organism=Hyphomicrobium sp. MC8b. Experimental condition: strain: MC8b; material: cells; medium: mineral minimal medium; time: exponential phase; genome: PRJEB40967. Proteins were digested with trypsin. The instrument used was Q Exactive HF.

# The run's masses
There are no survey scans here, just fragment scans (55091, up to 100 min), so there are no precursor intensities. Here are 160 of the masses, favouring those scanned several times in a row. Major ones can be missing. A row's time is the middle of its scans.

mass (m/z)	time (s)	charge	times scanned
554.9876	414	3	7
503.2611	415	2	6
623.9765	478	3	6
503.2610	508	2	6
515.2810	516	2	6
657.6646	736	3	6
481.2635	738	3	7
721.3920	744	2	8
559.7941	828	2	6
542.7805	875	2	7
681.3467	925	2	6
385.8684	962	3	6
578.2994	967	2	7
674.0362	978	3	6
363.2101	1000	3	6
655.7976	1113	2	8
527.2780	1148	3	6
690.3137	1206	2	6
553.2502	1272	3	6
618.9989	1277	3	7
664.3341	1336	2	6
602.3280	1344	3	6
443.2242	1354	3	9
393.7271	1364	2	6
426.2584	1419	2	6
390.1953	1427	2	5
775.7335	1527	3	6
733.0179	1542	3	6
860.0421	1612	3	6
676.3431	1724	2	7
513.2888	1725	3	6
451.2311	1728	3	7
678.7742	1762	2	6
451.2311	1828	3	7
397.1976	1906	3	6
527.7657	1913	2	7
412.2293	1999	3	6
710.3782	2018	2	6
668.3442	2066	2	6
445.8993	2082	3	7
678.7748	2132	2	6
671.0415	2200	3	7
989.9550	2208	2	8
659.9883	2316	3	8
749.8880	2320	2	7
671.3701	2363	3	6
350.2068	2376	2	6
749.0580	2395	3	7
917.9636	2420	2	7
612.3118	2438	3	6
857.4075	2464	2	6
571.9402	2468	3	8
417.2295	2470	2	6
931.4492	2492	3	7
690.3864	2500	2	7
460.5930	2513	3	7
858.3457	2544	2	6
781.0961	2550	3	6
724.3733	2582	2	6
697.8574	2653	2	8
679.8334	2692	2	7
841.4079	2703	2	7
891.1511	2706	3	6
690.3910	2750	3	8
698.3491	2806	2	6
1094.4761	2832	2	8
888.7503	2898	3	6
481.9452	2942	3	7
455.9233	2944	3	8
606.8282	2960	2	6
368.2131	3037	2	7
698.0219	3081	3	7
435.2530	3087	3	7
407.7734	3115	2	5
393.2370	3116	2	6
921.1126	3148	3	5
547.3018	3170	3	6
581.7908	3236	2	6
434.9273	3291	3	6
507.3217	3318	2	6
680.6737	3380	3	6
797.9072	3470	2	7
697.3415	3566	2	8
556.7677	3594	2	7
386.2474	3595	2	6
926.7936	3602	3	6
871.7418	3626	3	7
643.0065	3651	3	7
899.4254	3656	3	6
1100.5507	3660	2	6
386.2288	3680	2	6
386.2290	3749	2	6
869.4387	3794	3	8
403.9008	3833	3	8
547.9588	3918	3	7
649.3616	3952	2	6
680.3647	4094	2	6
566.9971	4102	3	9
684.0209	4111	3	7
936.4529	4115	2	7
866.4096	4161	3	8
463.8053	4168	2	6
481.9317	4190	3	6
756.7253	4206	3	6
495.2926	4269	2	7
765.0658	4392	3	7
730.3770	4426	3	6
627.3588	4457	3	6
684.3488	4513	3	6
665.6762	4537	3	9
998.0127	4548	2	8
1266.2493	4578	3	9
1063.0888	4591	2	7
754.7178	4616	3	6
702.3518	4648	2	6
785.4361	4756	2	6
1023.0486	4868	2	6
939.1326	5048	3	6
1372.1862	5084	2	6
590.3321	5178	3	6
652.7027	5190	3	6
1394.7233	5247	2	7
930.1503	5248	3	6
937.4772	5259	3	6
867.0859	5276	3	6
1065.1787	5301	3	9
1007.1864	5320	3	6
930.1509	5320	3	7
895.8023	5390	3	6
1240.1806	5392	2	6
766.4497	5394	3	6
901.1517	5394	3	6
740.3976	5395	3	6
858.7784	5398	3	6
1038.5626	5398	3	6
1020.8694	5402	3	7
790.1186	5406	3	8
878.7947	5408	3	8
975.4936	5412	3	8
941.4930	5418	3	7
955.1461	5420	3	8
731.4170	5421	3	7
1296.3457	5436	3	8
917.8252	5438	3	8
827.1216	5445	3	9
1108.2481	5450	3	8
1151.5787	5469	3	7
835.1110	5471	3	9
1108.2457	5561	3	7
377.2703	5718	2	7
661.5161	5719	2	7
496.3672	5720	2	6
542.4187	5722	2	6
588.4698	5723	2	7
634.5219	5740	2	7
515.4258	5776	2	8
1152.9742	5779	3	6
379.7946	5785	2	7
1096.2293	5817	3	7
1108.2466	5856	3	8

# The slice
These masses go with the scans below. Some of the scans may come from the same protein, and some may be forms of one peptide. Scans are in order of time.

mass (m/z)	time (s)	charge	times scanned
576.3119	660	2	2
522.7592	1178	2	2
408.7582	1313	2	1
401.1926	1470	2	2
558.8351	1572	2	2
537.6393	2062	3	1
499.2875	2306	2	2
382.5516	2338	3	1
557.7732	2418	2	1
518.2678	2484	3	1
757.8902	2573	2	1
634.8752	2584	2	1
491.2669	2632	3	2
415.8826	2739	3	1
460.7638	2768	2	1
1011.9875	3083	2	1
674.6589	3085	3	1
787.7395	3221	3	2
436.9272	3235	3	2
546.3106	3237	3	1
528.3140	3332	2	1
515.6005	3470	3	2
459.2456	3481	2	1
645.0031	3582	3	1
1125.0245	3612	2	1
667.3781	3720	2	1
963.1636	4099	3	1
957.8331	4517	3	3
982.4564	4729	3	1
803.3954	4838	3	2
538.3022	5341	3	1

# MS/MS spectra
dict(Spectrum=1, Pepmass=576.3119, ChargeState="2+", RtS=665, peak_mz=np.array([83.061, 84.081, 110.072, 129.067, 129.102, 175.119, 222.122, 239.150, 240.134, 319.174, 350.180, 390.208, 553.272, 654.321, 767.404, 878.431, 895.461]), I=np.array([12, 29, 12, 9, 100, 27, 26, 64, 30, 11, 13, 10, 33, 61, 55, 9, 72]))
Fragment ions:
175.119,y1
319.174,y3
390.208,y4
553.272,y5
654.321,y6
767.404,y7
895.461,y8
878.431,y8-NH3
239.150,b2-H2O
240.134,b2-NH3
129.067,internal AG
84.081,imm K-NH3
Proposed peptides:
  QKQLTYAGSR 99%
Source protein: Elongation factor 4 (lepA, A0A1I7MU48, Hyphomicrobium facile)

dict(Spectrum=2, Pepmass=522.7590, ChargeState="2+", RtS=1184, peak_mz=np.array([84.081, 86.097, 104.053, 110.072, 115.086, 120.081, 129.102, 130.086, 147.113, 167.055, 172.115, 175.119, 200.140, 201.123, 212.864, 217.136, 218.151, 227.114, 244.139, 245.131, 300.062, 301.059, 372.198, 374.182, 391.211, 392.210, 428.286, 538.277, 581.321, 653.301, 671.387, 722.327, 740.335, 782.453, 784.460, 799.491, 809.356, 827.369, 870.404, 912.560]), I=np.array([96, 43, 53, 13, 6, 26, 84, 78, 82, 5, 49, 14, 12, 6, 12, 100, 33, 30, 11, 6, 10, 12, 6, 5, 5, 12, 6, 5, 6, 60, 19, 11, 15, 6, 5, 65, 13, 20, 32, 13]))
Fragment ions:
147.113,y1
218.151,y2
392.210,y4
244.139,b2
391.211,b3
538.277,b4
653.301,b5
740.335,b6
827.369,b7
129.102,y1-H2O
130.086,y1-NH3
200.140,y2-H2O
201.123,y2-NH3
227.114,b2-NH3
374.182,b3-NH3
722.327,b6-H2O
809.356,b7-H2O
84.081,imm K-NH3
120.081,imm F
Proposed peptides:
  SRFFDSSAK 99%
Source protein: DUF2541 domain-containing protein (SAMN04488557_3107, A0A1I7NRN2, Hyphomicrobium facile)

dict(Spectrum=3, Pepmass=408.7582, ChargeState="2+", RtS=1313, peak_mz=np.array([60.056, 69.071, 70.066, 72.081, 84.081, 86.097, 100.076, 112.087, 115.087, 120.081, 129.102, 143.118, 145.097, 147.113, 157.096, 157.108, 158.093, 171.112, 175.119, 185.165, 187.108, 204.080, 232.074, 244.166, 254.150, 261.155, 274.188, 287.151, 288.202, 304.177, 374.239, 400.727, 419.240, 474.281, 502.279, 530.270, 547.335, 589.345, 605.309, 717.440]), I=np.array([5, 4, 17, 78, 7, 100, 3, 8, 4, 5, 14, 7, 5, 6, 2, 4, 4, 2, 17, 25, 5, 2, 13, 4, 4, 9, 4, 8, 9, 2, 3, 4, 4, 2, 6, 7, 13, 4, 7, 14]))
Fragment ions:
147.113,y1
244.166,y2
547.335,y4
717.440,y6
157.096,b2
129.102,a2
143.118,internal GI-CO
171.112,internal GI
304.177,internal FR
474.281,internal GIFR
70.066,imm P
72.081,imm V
84.081,imm K-NH3
86.097,imm L/I
112.087,imm R-NH3
120.081,imm F
Proposed peptides:
  VGIFRPK 95%
Source protein: Elongation factor 4 (lepA, A0A1I7MU48, Hyphomicrobium facile)

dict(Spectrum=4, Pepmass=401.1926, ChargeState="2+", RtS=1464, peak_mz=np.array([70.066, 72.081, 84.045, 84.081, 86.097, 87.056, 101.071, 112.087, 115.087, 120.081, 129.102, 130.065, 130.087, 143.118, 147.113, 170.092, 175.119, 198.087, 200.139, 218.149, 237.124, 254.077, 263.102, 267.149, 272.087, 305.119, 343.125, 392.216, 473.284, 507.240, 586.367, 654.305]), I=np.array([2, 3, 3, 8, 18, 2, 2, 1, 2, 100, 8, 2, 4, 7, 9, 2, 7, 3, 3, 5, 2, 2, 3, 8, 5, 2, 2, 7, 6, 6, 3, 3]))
Against scan 2, this peptide measures about 243.13 Da lighter. Shared peaks include scan 2's y1, y2 and y4.
Fragment ions:
147.113,y1
218.149,y2
392.216,y4
507.240,y5
654.305,y6
129.102,y1-H2O
130.087,y1-NH3
200.139,y2-H2O
267.149,a2
263.102,internal FD
84.081,imm K-NH3
120.081,imm F
Proposed peptides:
  FFDSSAK 90%
Source protein: DUF2541 domain-containing protein (SAMN04488557_3107, A0A1I7NRN2, Hyphomicrobium facile)

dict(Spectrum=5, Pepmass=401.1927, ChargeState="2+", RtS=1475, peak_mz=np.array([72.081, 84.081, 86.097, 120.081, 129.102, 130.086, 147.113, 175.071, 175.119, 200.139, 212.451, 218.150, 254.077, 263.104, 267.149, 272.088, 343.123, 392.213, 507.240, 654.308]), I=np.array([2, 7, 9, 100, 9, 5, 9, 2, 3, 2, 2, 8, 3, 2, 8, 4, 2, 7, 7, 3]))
The same precursor as scan 4 and at about the same time. Recurring here: that scan's y1, y2, y4, y5 and y6.
Fragment ions:
147.113,y1
218.150,y2
392.213,y4
507.240,y5
654.308,y6
129.102,y1-H2O
130.086,y1-NH3
200.139,y2-H2O
267.149,a2
175.071,internal SS
263.104,internal FD
84.081,imm K-NH3
120.081,imm F
Proposed peptides:
  FFDSSAK 95%
Source protein: DUF2541 domain-containing protein (SAMN04488557_3107, A0A1I7NRN2, Hyphomicrobium facile)

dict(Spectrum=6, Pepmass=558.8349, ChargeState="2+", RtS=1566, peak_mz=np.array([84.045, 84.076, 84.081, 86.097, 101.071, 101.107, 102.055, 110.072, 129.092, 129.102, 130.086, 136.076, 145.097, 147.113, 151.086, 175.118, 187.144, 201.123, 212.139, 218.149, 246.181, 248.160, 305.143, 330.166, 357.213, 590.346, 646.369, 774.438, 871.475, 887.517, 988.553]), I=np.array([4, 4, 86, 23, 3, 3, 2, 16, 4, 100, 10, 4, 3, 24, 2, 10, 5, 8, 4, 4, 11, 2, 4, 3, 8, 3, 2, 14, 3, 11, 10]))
Fragment ions: -
Proposed peptides: unidentified

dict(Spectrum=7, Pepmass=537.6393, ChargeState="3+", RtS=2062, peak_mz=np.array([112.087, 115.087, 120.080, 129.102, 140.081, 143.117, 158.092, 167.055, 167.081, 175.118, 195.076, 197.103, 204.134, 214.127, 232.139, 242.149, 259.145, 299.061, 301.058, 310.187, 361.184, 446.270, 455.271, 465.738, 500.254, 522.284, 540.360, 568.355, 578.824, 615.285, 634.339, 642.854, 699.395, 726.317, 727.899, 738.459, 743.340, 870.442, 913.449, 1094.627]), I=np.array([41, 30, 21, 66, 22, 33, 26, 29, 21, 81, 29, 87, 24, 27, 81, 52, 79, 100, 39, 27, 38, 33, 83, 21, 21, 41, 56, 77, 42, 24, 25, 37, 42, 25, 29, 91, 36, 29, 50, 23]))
Fragment ions:
175.118,y1
232.139,y2
361.184,y3
259.145,y4 2+
465.738,y8 2+
522.284,y9 2+
578.824,y10 2+
642.854,y11 2+
699.395,y12 2+
214.127,b2
455.271,b4
568.355,b5
738.459,b7
1094.627,b10
158.092,y1-NH3
500.254,y4-NH3
615.285,y5-NH3
743.340,y6-NH3
913.449,y8-NH3
634.339,y11-NH3 2+
197.103,b2-NH3
310.187,b3-NH3
540.360,a5
242.149,internal LQ
112.087,imm R-NH3
Proposed peptides:
  GRLQIIGIQDREGR 99%
Source protein: DUF2541 domain-containing protein (SAMN04488557_3107, A0A1I7NRN2, Hyphomicrobium facile)

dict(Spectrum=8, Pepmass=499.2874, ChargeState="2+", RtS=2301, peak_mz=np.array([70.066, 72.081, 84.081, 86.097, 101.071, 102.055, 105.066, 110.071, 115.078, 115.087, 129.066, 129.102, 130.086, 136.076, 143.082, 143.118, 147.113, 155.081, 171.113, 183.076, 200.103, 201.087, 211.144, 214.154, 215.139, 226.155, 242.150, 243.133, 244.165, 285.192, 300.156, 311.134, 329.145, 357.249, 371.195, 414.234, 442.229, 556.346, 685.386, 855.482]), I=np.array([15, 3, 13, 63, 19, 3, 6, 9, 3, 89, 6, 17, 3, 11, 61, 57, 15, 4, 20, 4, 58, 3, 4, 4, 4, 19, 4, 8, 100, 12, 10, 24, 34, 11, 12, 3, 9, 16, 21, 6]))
Fragment ions:
147.113,y1
244.165,y2
357.249,y3
556.346,y5
685.386,y6
143.082,b2
200.103,b3
442.229,b5
129.102,y1-H2O
130.086,y1-NH3
226.155,y2-H2O
115.087,a2
414.234,a5
129.066,internal AG
143.118,internal GL-CO
171.113,internal GL
183.076,internal EA-H2O
201.087,internal EA
211.144,internal IP
214.154,internal QI-CO
215.139,internal LE-CO
242.150,internal QI
243.133,internal LE
300.156,internal GLE
311.134,internal EAQ-H2O
329.145,internal EAQ
371.195,internal AGLE
70.066,imm P
84.081,imm K-NH3
86.097,imm L/I
101.071,imm Q
102.055,imm E
Proposed peptides:
  AAGLEAQIPK 99%
Source protein: a variant or close relative of Glucose-6-phosphate isomerase (SAMN04488557_2611, A0A1I7NLN8, Hyphomicrobium facile)

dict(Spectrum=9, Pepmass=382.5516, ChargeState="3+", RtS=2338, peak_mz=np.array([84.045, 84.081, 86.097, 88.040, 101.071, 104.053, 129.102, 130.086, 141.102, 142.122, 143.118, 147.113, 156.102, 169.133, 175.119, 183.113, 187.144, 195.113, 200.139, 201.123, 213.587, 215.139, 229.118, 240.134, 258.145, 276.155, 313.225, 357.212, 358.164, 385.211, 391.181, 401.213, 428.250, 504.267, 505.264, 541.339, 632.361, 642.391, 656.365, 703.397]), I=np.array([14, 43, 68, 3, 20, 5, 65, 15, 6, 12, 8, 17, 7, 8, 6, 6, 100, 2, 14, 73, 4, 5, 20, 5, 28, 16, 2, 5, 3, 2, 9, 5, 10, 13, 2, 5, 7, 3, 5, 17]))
Fragment ions:
147.113,y1
276.155,y2
391.181,y3
504.267,y4
632.361,y5
703.397,y6
215.139,b2
129.102,y1-H2O
130.086,y1-NH3
258.145,y2-H2O
187.144,a2
200.139,internal AK
201.123,internal ID-CO
229.118,internal ID
313.225,internal LAK
357.212,internal KLD
428.250,internal DLAK
84.045,imm E-H2O
84.081,imm K-NH3
86.097,imm L/I
88.040,imm D
Proposed peptides:
  TIDLAKLDEK 80%
  TIDIAKLDEK 15%
Source protein: Glucose-6-phosphate isomerase (SAMN04488557_2611, A0A1I7NLN8, Hyphomicrobium facile)

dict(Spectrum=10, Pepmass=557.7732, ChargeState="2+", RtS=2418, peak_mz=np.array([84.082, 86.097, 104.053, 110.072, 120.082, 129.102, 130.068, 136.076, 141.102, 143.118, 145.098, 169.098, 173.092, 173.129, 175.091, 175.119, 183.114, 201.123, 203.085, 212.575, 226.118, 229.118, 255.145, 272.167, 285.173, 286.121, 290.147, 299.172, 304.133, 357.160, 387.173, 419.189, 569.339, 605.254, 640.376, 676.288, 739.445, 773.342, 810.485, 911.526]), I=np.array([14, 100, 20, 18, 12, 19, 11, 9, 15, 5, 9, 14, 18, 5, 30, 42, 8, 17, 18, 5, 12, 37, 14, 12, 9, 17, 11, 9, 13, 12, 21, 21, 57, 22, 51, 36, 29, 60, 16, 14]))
Fragment ions:
175.119,y1
290.147,y2
419.189,y3
605.254,y5
676.288,y6
773.342,y7
387.173,y7 2+
229.118,b2
201.123,a2
141.102,internal PA-CO
169.098,internal PA
86.097,imm L/I
Proposed peptides:
  IDLPAADEDR 99%
Source protein: Elongation factor 4 (lepA, A0A1I7MU48, Hyphomicrobium facile)
Probable second peptide in the scan: MATAVAPLSPR/2 at m/z 557.31, with b2 203.085, b3 304.133, y5 569.339, y6 640.376, y7 739.445, y8 810.485, y9 911.526

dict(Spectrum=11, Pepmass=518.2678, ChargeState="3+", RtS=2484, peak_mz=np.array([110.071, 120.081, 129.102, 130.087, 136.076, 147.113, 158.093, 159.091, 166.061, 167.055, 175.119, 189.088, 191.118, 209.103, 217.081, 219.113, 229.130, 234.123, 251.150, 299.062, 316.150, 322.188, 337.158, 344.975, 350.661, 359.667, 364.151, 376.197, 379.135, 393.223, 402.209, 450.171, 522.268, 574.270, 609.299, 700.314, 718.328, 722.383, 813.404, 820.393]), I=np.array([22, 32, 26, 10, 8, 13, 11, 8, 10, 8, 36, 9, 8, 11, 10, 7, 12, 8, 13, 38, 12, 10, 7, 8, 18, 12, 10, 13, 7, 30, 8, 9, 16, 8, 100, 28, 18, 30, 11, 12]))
Fragment ions:
175.119,y1
393.223,y3
522.268,y4
609.299,y5
722.383,y6
251.150,b2
322.188,b3
574.270,b5
316.150,b6 2+
718.328,b7
359.667,b7 2+
158.093,y1-NH3
229.130,y2-NH3
376.197,y3-NH3
700.314,b7-H2O
350.661,b7-H2O 2+
813.404,b8-H2O
189.088,internal SE-CO
191.118,internal FA-CO
209.103,internal HA
217.081,internal SE
219.113,internal FA
364.151,internal SEF
110.071,imm H
120.081,imm F
Proposed peptides:
  IHAHDGSLISEFAR 99%
Source protein: a variant or close relative of Penicillin-binding protein 1A (HYPDE_27708, N0B9L1, Hyphomicrobium denitrificans)

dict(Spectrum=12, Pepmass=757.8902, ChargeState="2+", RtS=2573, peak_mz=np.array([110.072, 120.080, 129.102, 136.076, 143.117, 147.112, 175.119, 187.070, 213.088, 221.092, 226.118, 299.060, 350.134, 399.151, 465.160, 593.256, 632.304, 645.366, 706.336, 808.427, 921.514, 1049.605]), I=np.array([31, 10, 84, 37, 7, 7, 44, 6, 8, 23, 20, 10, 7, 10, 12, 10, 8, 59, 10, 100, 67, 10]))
Fragment ions:
175.119,y1
645.366,y7
808.427,y8
921.514,y9
1049.605,y10
221.092,b2
350.134,b3
465.160,b4
593.256,b5
706.336,b6
187.070,internal GE
136.076,imm Y
Proposed peptides:
  YGEDKLYGGGLSVR as its M+1 isotope 99%
Source protein: Penicillin-binding protein 1A (HYPDE_27708, N0B9L1, Hyphomicrobium denitrificans)

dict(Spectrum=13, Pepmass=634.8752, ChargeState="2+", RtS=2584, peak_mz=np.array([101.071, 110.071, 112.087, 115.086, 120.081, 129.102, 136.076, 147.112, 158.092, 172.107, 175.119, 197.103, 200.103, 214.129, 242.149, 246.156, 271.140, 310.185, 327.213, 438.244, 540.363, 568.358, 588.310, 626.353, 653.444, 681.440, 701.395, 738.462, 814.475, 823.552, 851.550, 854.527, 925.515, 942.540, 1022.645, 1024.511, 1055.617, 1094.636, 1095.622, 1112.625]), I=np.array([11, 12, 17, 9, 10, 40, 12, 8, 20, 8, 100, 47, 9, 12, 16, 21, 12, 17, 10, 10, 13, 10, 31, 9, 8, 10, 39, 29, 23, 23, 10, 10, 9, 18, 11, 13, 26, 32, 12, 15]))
Compared with scan 7, this peptide measures about 342.16 Da lighter. Shared peaks include scan 7's b2, b5, b7, b10 and y1.
Fragment ions:
175.119,y1
588.310,y5
701.395,y6
814.475,y7
942.540,y8
1055.617,y9
214.129,b2
327.213,b3
568.358,b5
681.440,b6
738.462,b7
851.550,b8
1094.636,b10
158.092,y1-NH3
925.515,y8-NH3
197.103,b2-NH3
310.185,b3-NH3
438.244,b4-NH3
540.363,a5
653.444,a6
823.552,a8
626.353,prec-NH3 2+
242.149,internal LQ
101.071,imm Q
112.087,imm R-NH3
Proposed peptides:
  GRLQIIGIQDR 99%
Source protein: DUF2541 domain-containing protein (SAMN04488557_3107, A0A1I7NRN2, Hyphomicrobium facile)

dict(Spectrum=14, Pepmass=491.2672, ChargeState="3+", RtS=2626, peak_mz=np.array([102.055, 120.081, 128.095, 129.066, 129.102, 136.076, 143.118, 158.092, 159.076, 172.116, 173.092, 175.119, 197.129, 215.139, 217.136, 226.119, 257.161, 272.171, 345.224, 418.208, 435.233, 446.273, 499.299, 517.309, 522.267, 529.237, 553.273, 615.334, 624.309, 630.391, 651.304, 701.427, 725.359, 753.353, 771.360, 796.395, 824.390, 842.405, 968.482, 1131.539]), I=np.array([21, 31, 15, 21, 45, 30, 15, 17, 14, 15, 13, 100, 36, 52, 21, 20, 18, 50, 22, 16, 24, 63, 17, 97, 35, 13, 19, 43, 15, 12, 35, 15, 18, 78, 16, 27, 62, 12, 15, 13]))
Fragment ions: -
Proposed peptides: unassigned

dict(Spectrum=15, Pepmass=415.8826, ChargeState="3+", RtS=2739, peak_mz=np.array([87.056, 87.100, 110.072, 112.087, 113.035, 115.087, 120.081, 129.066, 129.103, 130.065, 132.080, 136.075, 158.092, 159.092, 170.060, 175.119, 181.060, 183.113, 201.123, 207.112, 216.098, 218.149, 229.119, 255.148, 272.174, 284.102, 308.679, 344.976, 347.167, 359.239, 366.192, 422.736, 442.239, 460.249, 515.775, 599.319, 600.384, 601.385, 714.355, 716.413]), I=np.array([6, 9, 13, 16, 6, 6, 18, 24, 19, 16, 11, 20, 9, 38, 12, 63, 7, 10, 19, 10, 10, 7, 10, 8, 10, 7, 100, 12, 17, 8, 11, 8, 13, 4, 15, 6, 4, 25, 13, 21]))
Fragment ions:
175.119,y1
347.167,y3
308.679,y5 2+
366.192,y6 2+
422.736,y7 2+
515.775,y8 2+
216.098,b2
158.092,y1-NH3
599.319,y5-NH3
714.355,y6-NH3
201.123,internal ID-CO
229.119,internal ID
442.239,internal DLRG
87.056,imm N
112.087,imm R-NH3
159.092,imm W
Proposed peptides:
  TNWIDLRGDR 99%
Source protein: DUF2541 domain-containing protein (SAMN04488557_3107, A0A1I7NRN2, Hyphomicrobium facile)

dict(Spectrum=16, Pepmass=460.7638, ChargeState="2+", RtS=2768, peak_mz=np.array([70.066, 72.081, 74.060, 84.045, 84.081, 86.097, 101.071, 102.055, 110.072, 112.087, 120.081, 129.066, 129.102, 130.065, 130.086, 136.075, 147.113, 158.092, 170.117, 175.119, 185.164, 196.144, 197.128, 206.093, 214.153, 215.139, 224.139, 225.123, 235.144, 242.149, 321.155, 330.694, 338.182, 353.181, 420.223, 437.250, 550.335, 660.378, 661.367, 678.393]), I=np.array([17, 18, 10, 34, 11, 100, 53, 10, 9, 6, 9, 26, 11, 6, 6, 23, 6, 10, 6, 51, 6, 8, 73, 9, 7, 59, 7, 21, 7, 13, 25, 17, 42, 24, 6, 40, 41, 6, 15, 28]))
Fragment ions:
175.119,y1
338.182,y2
437.250,y3
550.335,y4
678.393,y5
158.092,y1-NH3
321.155,y2-NH3
420.223,y3-NH3
661.367,y5-NH3
225.123,b2-H2O
353.181,b3-H2O
102.055,a1
215.139,a2
214.153,internal IQ-CO
242.149,internal IQ
72.081,imm V
84.045,imm E-H2O
86.097,imm L/I
101.071,imm Q
112.087,imm R-NH3
136.075,imm Y
Proposed peptides:
  EIQLVYR 99%
Source protein: DUF2541 domain-containing protein (SAMN04488557_3107, A0A1I7NRN2, Hyphomicrobium facile)

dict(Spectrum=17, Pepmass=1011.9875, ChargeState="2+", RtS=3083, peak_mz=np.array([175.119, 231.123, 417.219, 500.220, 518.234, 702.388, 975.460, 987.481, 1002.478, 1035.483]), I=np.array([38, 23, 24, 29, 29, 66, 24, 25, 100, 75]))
Fragment ions:
175.119,y1
702.388,y5
1035.483,y8
518.234,b4
987.481,b8
500.220,b4-H2O
1002.478,prec-H2O 2+
Proposed peptides:
  EMKEQILDSMDIERER as its M+1 isotope 90%
Source protein: Elongation factor 4 (lepA, A0A1I7MU48, Hyphomicrobium facile)

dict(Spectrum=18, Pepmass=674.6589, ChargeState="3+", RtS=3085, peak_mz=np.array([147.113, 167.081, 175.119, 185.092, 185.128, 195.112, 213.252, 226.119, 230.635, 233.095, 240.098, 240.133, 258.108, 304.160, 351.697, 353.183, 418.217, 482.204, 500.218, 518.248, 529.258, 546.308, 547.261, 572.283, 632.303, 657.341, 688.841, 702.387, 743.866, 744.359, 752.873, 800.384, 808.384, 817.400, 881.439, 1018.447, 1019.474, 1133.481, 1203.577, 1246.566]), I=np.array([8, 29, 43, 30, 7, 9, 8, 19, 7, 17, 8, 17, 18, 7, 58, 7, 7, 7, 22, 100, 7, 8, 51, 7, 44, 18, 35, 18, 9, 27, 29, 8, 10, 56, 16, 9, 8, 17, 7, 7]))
Fragment ions:
175.119,y1
304.160,y2
230.635,y3 2+
702.387,y5
351.697,y5 2+
518.248,y8 2+
632.303,y10 2+
688.841,y11 2+
752.873,y12 2+
817.400,y13 2+
881.439,y14 2+
572.283,y4-NH3
800.384,y6-NH3
1018.447,y8-NH3
1133.481,y9-NH3
1246.566,y10-NH3
743.866,y12-H2O 2+
744.359,y12-NH3 2+
808.384,y13-H2O 2+
500.218,b4-H2O
233.095,a2
240.098,internal EQ-H2O
258.108,internal EQ
Proposed peptides:
  EMKEQILDSMDIERER 99%
Source protein: Elongation factor 4 (lepA, A0A1I7MU48, Hyphomicrobium facile)

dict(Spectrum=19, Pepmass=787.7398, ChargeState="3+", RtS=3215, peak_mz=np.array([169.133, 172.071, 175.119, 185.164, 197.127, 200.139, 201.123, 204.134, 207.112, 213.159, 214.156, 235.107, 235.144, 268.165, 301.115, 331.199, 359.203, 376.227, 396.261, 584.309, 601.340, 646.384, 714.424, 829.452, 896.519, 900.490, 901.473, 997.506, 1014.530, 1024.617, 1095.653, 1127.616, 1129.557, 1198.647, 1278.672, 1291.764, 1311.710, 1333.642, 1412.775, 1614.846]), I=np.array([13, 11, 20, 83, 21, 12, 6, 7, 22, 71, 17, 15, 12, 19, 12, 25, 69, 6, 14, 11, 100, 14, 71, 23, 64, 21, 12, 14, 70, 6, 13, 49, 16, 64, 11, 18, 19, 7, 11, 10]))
Fragment ions: -
Proposed peptides: unidentified

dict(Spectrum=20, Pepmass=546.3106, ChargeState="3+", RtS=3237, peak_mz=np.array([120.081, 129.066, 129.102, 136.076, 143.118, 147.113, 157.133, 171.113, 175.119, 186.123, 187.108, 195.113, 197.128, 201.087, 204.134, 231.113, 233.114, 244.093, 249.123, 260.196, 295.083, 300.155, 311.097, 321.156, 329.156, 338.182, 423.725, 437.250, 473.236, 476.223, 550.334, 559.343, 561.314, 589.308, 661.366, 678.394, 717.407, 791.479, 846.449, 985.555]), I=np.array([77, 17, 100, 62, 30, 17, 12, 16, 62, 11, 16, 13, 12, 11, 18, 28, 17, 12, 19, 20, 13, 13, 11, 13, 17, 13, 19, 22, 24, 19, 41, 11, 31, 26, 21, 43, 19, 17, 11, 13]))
Against scan 16, this peptide measures about 716.40 Da heavier. The peaks in common include that scan's y1, y2, y3, y4 and y5.
Fragment ions:
175.119,y1
338.182,y2
437.250,y3
550.334,y4
678.394,y5
791.479,y6
329.156,b3
476.223,b4
589.308,b5
717.407,b6
846.449,b7
423.725,b7 2+
321.156,y2-NH3
661.366,y5-NH3
561.314,a5
120.081,imm F
136.076,imm Y
Proposed peptides:
  GDRFIKEIQLVYR 99%
Source protein: DUF2541 domain-containing protein (SAMN04488557_3107, A0A1I7NRN2, Hyphomicrobium facile)

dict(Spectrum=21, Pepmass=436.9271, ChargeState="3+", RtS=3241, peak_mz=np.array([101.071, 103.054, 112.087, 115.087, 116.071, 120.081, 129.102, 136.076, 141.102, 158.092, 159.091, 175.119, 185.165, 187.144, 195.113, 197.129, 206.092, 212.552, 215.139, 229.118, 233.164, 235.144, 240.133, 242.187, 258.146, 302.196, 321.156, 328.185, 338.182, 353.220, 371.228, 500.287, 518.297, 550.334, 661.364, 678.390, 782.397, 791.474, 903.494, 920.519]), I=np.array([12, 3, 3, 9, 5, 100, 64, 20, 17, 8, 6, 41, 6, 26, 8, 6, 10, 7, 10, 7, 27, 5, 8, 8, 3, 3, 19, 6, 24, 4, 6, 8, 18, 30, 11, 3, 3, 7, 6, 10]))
Against scan 20, the neutral mass is about 328.15 Da lighter. Shared peaks include scan 20's y1, y2, y4, y5 and y6. Shifted by that mass: scan 20's b7 to 518.297 (b4 here).
Fragment ions:
175.119,y1
338.182,y2
550.334,y4
678.390,y5
791.474,y6
920.519,y7
518.297,b4
158.092,y1-NH3
321.156,y2-NH3
661.364,y5-NH3
903.494,y7-NH3
500.287,b4-H2O
233.164,a2
240.133,internal KE-H2O
242.187,internal IK
258.146,internal KE
353.220,internal IKE-H2O
371.228,internal IKE
101.071,imm Q
112.087,imm R-NH3
120.081,imm F
136.076,imm Y
Proposed peptides:
  FIKEIQLVYR 99%
Source protein: DUF2541 domain-containing protein (SAMN04488557_3107, A0A1I7NRN2, Hyphomicrobium facile)

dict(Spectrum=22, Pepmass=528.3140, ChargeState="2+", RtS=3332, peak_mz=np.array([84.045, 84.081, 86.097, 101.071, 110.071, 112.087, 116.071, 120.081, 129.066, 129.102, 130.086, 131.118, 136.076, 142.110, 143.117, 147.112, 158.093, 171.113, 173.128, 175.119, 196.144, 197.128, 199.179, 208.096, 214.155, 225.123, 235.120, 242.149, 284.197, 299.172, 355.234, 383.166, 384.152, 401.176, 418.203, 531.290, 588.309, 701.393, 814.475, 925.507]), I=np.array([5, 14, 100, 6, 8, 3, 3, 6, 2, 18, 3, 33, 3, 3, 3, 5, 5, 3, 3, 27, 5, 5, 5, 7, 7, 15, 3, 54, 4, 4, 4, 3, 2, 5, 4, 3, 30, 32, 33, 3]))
Relative to scan 13, the neutral mass is about 213.12 Da lighter. Recurring here: scan 13's y1, y5, y6 and y7. Moved by the same mass: scan 13's b5 to 355.234 (b3 here).
Fragment ions:
175.119,y1
418.203,y3
531.290,y4
588.309,y5
701.393,y6
814.475,y7
242.149,b2
355.234,b3
158.093,y1-NH3
401.176,y3-NH3
925.507,y8-NH3
225.123,b2-NH3
214.155,a2
143.117,internal IG-CO
171.113,internal IG
284.197,internal IIG
299.172,internal GIQ
84.045,imm Q-NH3
86.097,imm L/I
101.071,imm Q
112.087,imm R-NH3
Proposed peptides:
  LQIIGIQDR 99%
Source protein: DUF2541 domain-containing protein (SAMN04488557_3107, A0A1I7NRN2, Hyphomicrobium facile)

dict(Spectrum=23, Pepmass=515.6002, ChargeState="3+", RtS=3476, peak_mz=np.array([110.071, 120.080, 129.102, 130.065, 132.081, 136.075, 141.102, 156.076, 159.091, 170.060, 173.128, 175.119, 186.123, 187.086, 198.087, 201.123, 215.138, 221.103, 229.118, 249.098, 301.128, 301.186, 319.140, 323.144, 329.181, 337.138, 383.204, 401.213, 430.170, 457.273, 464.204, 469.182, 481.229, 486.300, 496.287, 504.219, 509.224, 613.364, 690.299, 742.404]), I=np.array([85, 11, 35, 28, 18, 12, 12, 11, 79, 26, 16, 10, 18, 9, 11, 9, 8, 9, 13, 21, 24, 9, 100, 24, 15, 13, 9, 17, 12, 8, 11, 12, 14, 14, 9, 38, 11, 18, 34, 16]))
Fragment ions:
319.140,y2
504.219,y4
690.299,y5
186.123,b2
401.213,b5
613.364,b7
742.404,b8
301.128,y2-H2O
430.170,y3-NH3
337.138,y5-NH3 2+
383.204,b5-H2O
496.287,b6-H2O
201.123,internal VE-CO
229.118,internal VE
329.181,internal GSAI
110.071,imm H
120.080,imm F
159.091,imm W
Proposed peptides:
  GKGSAIVEIWGQH(ox)F 75%
  another sequence or form 25%
Source protein: DUF2541 domain-containing protein (SAMN04488557_3107, A0A1I7NRN2, Hyphomicrobium facile), if the peptide is right

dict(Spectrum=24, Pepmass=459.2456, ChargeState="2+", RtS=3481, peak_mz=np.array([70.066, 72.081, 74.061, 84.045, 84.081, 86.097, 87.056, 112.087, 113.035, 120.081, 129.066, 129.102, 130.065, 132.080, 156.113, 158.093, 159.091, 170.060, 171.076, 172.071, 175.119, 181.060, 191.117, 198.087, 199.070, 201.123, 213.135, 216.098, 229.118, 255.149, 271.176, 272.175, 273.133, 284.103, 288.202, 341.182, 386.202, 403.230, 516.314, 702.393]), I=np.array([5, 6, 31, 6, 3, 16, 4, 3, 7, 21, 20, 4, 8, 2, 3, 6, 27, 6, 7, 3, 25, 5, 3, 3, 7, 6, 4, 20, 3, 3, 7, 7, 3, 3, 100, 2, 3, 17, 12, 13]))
Fragment ions:
175.119,y1
288.202,y2
403.230,y3
516.314,y4
702.393,y5
216.098,b2
158.093,y1-NH3
271.176,y2-NH3
386.202,y3-NH3
198.087,b2-H2O
199.070,b2-NH3
74.061,a1
201.123,internal ID-CO
229.118,internal ID
86.097,imm L/I
87.056,imm N
112.087,imm R-NH3
159.091,imm W
Proposed peptides:
  TNWIDLR 99%
Source protein: DUF2541 domain-containing protein (SAMN04488557_3107, A0A1I7NRN2, Hyphomicrobium facile)

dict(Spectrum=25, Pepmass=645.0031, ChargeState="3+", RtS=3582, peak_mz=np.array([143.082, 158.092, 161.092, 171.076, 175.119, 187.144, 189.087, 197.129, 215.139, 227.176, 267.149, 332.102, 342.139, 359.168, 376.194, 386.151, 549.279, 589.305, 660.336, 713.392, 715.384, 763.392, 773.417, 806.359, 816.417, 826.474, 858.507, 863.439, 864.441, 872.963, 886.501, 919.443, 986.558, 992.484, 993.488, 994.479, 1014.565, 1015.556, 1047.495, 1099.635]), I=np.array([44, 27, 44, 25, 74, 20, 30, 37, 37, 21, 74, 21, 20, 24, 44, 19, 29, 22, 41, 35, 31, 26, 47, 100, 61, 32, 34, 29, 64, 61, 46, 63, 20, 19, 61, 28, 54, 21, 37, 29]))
Fragment ions:
175.119,y1
376.194,y3
589.305,y5
806.359,y7
919.443,y8
1047.495,y9
715.384,y12 2+
816.417,y14 2+
872.963,y15 2+
189.087,b2
660.336,b6
773.417,b7
886.501,b8
1014.565,b9
158.092,y1-NH3
359.168,y3-NH3
864.441,y15-NH3 2+
171.076,b2-H2O
161.092,a2
858.507,a8
187.144,internal TL-CO
197.129,internal TL-H2O
215.139,internal TL
227.176,internal LI
332.102,internal C(cam)GN
Proposed peptides:
  STLSDRLIQLC(cam)GNVSNR 99%
Source protein: Elongation factor 4 (lepA, A0A1I7MU48, Hyphomicrobium facile)

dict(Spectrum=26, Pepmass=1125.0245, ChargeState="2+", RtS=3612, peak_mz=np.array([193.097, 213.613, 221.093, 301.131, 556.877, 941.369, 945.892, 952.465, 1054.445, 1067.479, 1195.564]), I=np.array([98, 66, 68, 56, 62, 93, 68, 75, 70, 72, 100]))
Fragment ions:
952.465,y8
1067.479,y9
1195.564,y10
221.093,b2
941.369,b8
1054.445,b9
945.892,b16 2+
193.097,a2
Proposed peptides:
  GYASFDYHIKDYEEGDLVK 90%
Source protein: Elongation factor 4 (lepA, A0A1I7MU48, Hyphomicrobium facile) (or a close relative)

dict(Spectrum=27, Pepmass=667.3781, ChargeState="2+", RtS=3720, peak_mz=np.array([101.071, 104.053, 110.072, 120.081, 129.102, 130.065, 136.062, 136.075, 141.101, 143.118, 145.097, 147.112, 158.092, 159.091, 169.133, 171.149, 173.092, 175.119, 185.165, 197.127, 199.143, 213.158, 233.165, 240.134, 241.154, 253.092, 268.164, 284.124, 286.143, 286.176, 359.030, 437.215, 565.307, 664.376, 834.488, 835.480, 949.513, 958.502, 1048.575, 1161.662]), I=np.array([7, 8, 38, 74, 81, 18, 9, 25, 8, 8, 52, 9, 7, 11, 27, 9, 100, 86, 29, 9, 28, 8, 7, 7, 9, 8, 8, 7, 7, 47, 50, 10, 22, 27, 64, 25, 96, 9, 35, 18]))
Fragment ions:
175.119,y1
437.215,y3
565.307,y4
664.376,y5
834.488,y7
949.513,y8
158.092,y1-NH3
120.081,imm F
Proposed peptides:
  SALIDGLVKFDR 99%
Source protein: Penicillin-binding protein 1A (HYPDE_27708, N0B9L1, Hyphomicrobium denitrificans)

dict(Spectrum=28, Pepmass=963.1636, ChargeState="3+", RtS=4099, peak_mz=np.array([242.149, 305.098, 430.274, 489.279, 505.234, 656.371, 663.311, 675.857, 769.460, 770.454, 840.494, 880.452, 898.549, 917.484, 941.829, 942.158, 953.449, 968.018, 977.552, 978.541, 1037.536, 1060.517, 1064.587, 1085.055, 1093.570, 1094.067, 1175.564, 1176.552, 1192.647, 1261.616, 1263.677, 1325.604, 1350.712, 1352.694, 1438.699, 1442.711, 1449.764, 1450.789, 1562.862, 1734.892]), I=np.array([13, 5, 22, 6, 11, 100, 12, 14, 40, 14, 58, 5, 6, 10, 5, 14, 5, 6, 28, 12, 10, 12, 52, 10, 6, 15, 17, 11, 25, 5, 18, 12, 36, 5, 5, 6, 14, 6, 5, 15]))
Fragment ions: -
Proposed peptides: unidentified

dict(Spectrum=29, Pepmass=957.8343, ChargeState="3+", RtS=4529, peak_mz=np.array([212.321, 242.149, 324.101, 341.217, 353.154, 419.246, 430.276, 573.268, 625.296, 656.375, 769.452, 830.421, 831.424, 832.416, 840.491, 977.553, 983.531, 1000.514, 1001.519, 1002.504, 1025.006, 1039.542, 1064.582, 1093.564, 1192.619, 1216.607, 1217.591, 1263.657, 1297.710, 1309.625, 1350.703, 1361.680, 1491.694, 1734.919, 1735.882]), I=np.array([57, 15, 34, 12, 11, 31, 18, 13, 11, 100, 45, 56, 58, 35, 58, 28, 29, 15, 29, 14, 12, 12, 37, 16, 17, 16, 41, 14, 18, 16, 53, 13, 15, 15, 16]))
Fragment ions: -
Proposed peptides: unassigned

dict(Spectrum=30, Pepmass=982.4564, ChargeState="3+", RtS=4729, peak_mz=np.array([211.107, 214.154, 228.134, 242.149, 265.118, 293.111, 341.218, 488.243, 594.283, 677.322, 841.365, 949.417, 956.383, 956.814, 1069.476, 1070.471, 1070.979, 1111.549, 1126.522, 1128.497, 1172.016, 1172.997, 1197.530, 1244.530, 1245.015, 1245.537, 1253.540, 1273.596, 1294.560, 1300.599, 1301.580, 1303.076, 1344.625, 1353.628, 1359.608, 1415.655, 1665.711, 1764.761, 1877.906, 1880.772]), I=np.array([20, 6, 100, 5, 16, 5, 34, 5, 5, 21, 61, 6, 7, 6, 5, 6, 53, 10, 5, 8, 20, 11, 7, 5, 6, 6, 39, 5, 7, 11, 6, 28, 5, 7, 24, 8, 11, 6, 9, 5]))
Fragment ions:
841.365,y6
956.383,y7
1069.476,y8
1197.530,y9
1353.628,y10
677.322,y10 2+
949.417,y14 2+
1070.979,y17 2+
1128.497,y18 2+
1172.016,y19 2+
1253.540,y20 2+
1303.076,y21 2+
1359.608,y22 2+
228.134,b2
341.218,b3
1244.530,y20-H2O 2+
1245.015,y20-NH3 2+
1294.560,y21-NH3 2+
211.107,b2-NH3
214.154,internal QI-CO
242.149,internal QI
1070.471,y8 isotope
Proposed peptides:
  VQIVYSDGSVWNEDRQIDMYWGER 99%
Source protein: DUF2541 domain-containing protein (SAMN04488557_3107, A0A1I7NRN2, Hyphomicrobium facile)

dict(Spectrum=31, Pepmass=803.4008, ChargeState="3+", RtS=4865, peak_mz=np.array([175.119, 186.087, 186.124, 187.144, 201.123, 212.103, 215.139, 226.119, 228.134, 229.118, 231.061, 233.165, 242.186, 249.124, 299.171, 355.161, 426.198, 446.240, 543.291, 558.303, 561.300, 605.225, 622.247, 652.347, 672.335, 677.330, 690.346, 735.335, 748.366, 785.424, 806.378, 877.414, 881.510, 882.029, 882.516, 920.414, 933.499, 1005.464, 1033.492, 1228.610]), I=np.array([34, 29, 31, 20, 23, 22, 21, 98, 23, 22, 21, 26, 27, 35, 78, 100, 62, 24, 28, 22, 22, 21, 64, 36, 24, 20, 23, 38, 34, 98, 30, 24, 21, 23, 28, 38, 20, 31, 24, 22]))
Fragment ions:
622.247,y5
735.335,y6
806.378,y7
920.414,y8
1033.492,y9
561.300,b5
690.346,b6
1228.610,b11
231.061,y2-NH3
605.225,y5-NH3
543.291,b5-H2O
672.335,b6-H2O
785.424,b7-H2O
249.124,a2
299.171,internal INA
355.161,internal PQE
426.198,internal PQEA
446.240,internal AFIN
Proposed peptides:
  EFGKVEIPQEAFINALKMDDN 90%
Source protein: Elongation factor 4 (lepA, A0A1I7MU48, Hyphomicrobium facile)

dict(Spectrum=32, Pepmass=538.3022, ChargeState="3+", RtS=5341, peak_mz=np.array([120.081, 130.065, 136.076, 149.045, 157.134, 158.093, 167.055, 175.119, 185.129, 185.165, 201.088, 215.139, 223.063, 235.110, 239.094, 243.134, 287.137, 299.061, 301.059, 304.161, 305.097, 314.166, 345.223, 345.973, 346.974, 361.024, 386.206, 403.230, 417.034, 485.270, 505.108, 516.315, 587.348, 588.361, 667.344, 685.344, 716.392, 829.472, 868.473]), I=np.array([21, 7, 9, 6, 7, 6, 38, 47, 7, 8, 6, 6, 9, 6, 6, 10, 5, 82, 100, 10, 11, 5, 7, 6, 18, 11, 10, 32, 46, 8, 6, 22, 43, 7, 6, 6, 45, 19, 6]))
Fragment ions:
175.119,y1
304.161,y2
403.230,y3
516.315,y4
587.348,y5
716.392,y6
829.472,y7
386.206,b4
485.270,b5
685.344,b7
158.093,y1-NH3
287.137,y2-NH3
667.344,b7-H2O
Proposed peptides:
  TGLNVEAVLEAIVER 99%
Source protein: a variant or close relative of Elongation factor 4 (lepA, A0A1I7MU48, Hyphomicrobium facile)

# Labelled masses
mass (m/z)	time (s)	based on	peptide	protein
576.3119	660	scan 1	QKQLTYAGSR	lepA
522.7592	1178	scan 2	SRFFDSSAK	DUF2541 domain-containing protein (A0A1I7NRN2)
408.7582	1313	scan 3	VGIFRPK	lepA
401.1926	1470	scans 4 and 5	FFDSSAK	DUF2541 domain-containing protein (A0A1I7NRN2)
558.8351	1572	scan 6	unknown	-
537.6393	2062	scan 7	GRLQIIGIQDREGR	DUF2541 domain-containing protein (A0A1I7NRN2)
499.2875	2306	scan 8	AAGLEAQIPK	a variant or close relative of Glucose-6-phosphate isomerase (A0A1I7NLN8)
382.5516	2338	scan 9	TIDLAKLDEK (I or L uncertain)	Glucose-6-phosphate isomerase (A0A1I7NLN8)
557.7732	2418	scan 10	IDLPAADEDR	lepA
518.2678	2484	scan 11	IHAHDGSLISEFAR	a variant or close relative of Penicillin-binding protein 1A (N0B9L1)
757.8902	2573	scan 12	YGEDKLYGGGLSVR as its M+1 isotope	Penicillin-binding protein 1A (N0B9L1)
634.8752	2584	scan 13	GRLQIIGIQDR	DUF2541 domain-containing protein (A0A1I7NRN2)
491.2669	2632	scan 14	unknown	-
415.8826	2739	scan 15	TNWIDLRGDR	DUF2541 domain-containing protein (A0A1I7NRN2)
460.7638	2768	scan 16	EIQLVYR	DUF2541 domain-containing protein (A0A1I7NRN2)
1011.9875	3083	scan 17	EMKEQILDSMDIERER as its M+1 isotope	lepA
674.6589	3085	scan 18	EMKEQILDSMDIERER	lepA
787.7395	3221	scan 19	unknown	-
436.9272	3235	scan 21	FIKEIQLVYR	DUF2541 domain-containing protein (A0A1I7NRN2)
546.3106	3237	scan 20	GDRFIKEIQLVYR	DUF2541 domain-containing protein (A0A1I7NRN2)
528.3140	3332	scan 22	LQIIGIQDR	DUF2541 domain-containing protein (A0A1I7NRN2)
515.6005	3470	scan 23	GKGSAIVEIWGQH(ox)F (uncertain)	DUF2541 domain-containing protein (A0A1I7NRN2), if the peptide is right
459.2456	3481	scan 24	TNWIDLR	DUF2541 domain-containing protein (A0A1I7NRN2)
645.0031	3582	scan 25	STLSDRLIQLC(cam)GNVSNR	lepA
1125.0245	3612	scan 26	GYASFDYHIKDYEEGDLVK	lepA (or a close relative)
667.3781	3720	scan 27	SALIDGLVKFDR	Penicillin-binding protein 1A (N0B9L1)
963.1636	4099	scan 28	unknown	-
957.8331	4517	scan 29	unknown	-
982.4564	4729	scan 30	VQIVYSDGSVWNEDRQIDMYWGER	DUF2541 domain-containing protein (A0A1I7NRN2)
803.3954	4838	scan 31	EFGKVEIPQEAFINALKMDDN	lepA
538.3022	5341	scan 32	TGLNVEAVLEAIVER	a variant or close relative of lepA

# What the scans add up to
- Scans 1, 3, 10, 17, 18, 25, 26, 31 and 32: 8 peptides of Elongation factor 4 (lepA, A0A1I7MU48, Hyphomicrobium facile) or of its close relatives.
- Scans 2, 4, 5, 7, 13, 15, 16, 20, 21, 22, 24 and 30: 11 peptides of DUF2541 domain-containing protein (SAMN04488557_3107, A0A1I7NRN2, Hyphomicrobium facile). These scans cover residues 86-109, 136-149, 263-282 and 407-415 of its 429 residues. Scan 23 may belong here too.
- Scans 8 and 9: 2 peptides of Glucose-6-phosphate isomerase (SAMN04488557_2611, A0A1I7NLN8, Hyphomicrobium facile) or of its close relatives.
- Scans 11, 12 and 27: 3 peptides of Penicillin-binding protein 1A (HYPDE_27708, N0B9L1, Hyphomicrobium denitrificans) or of its close relatives.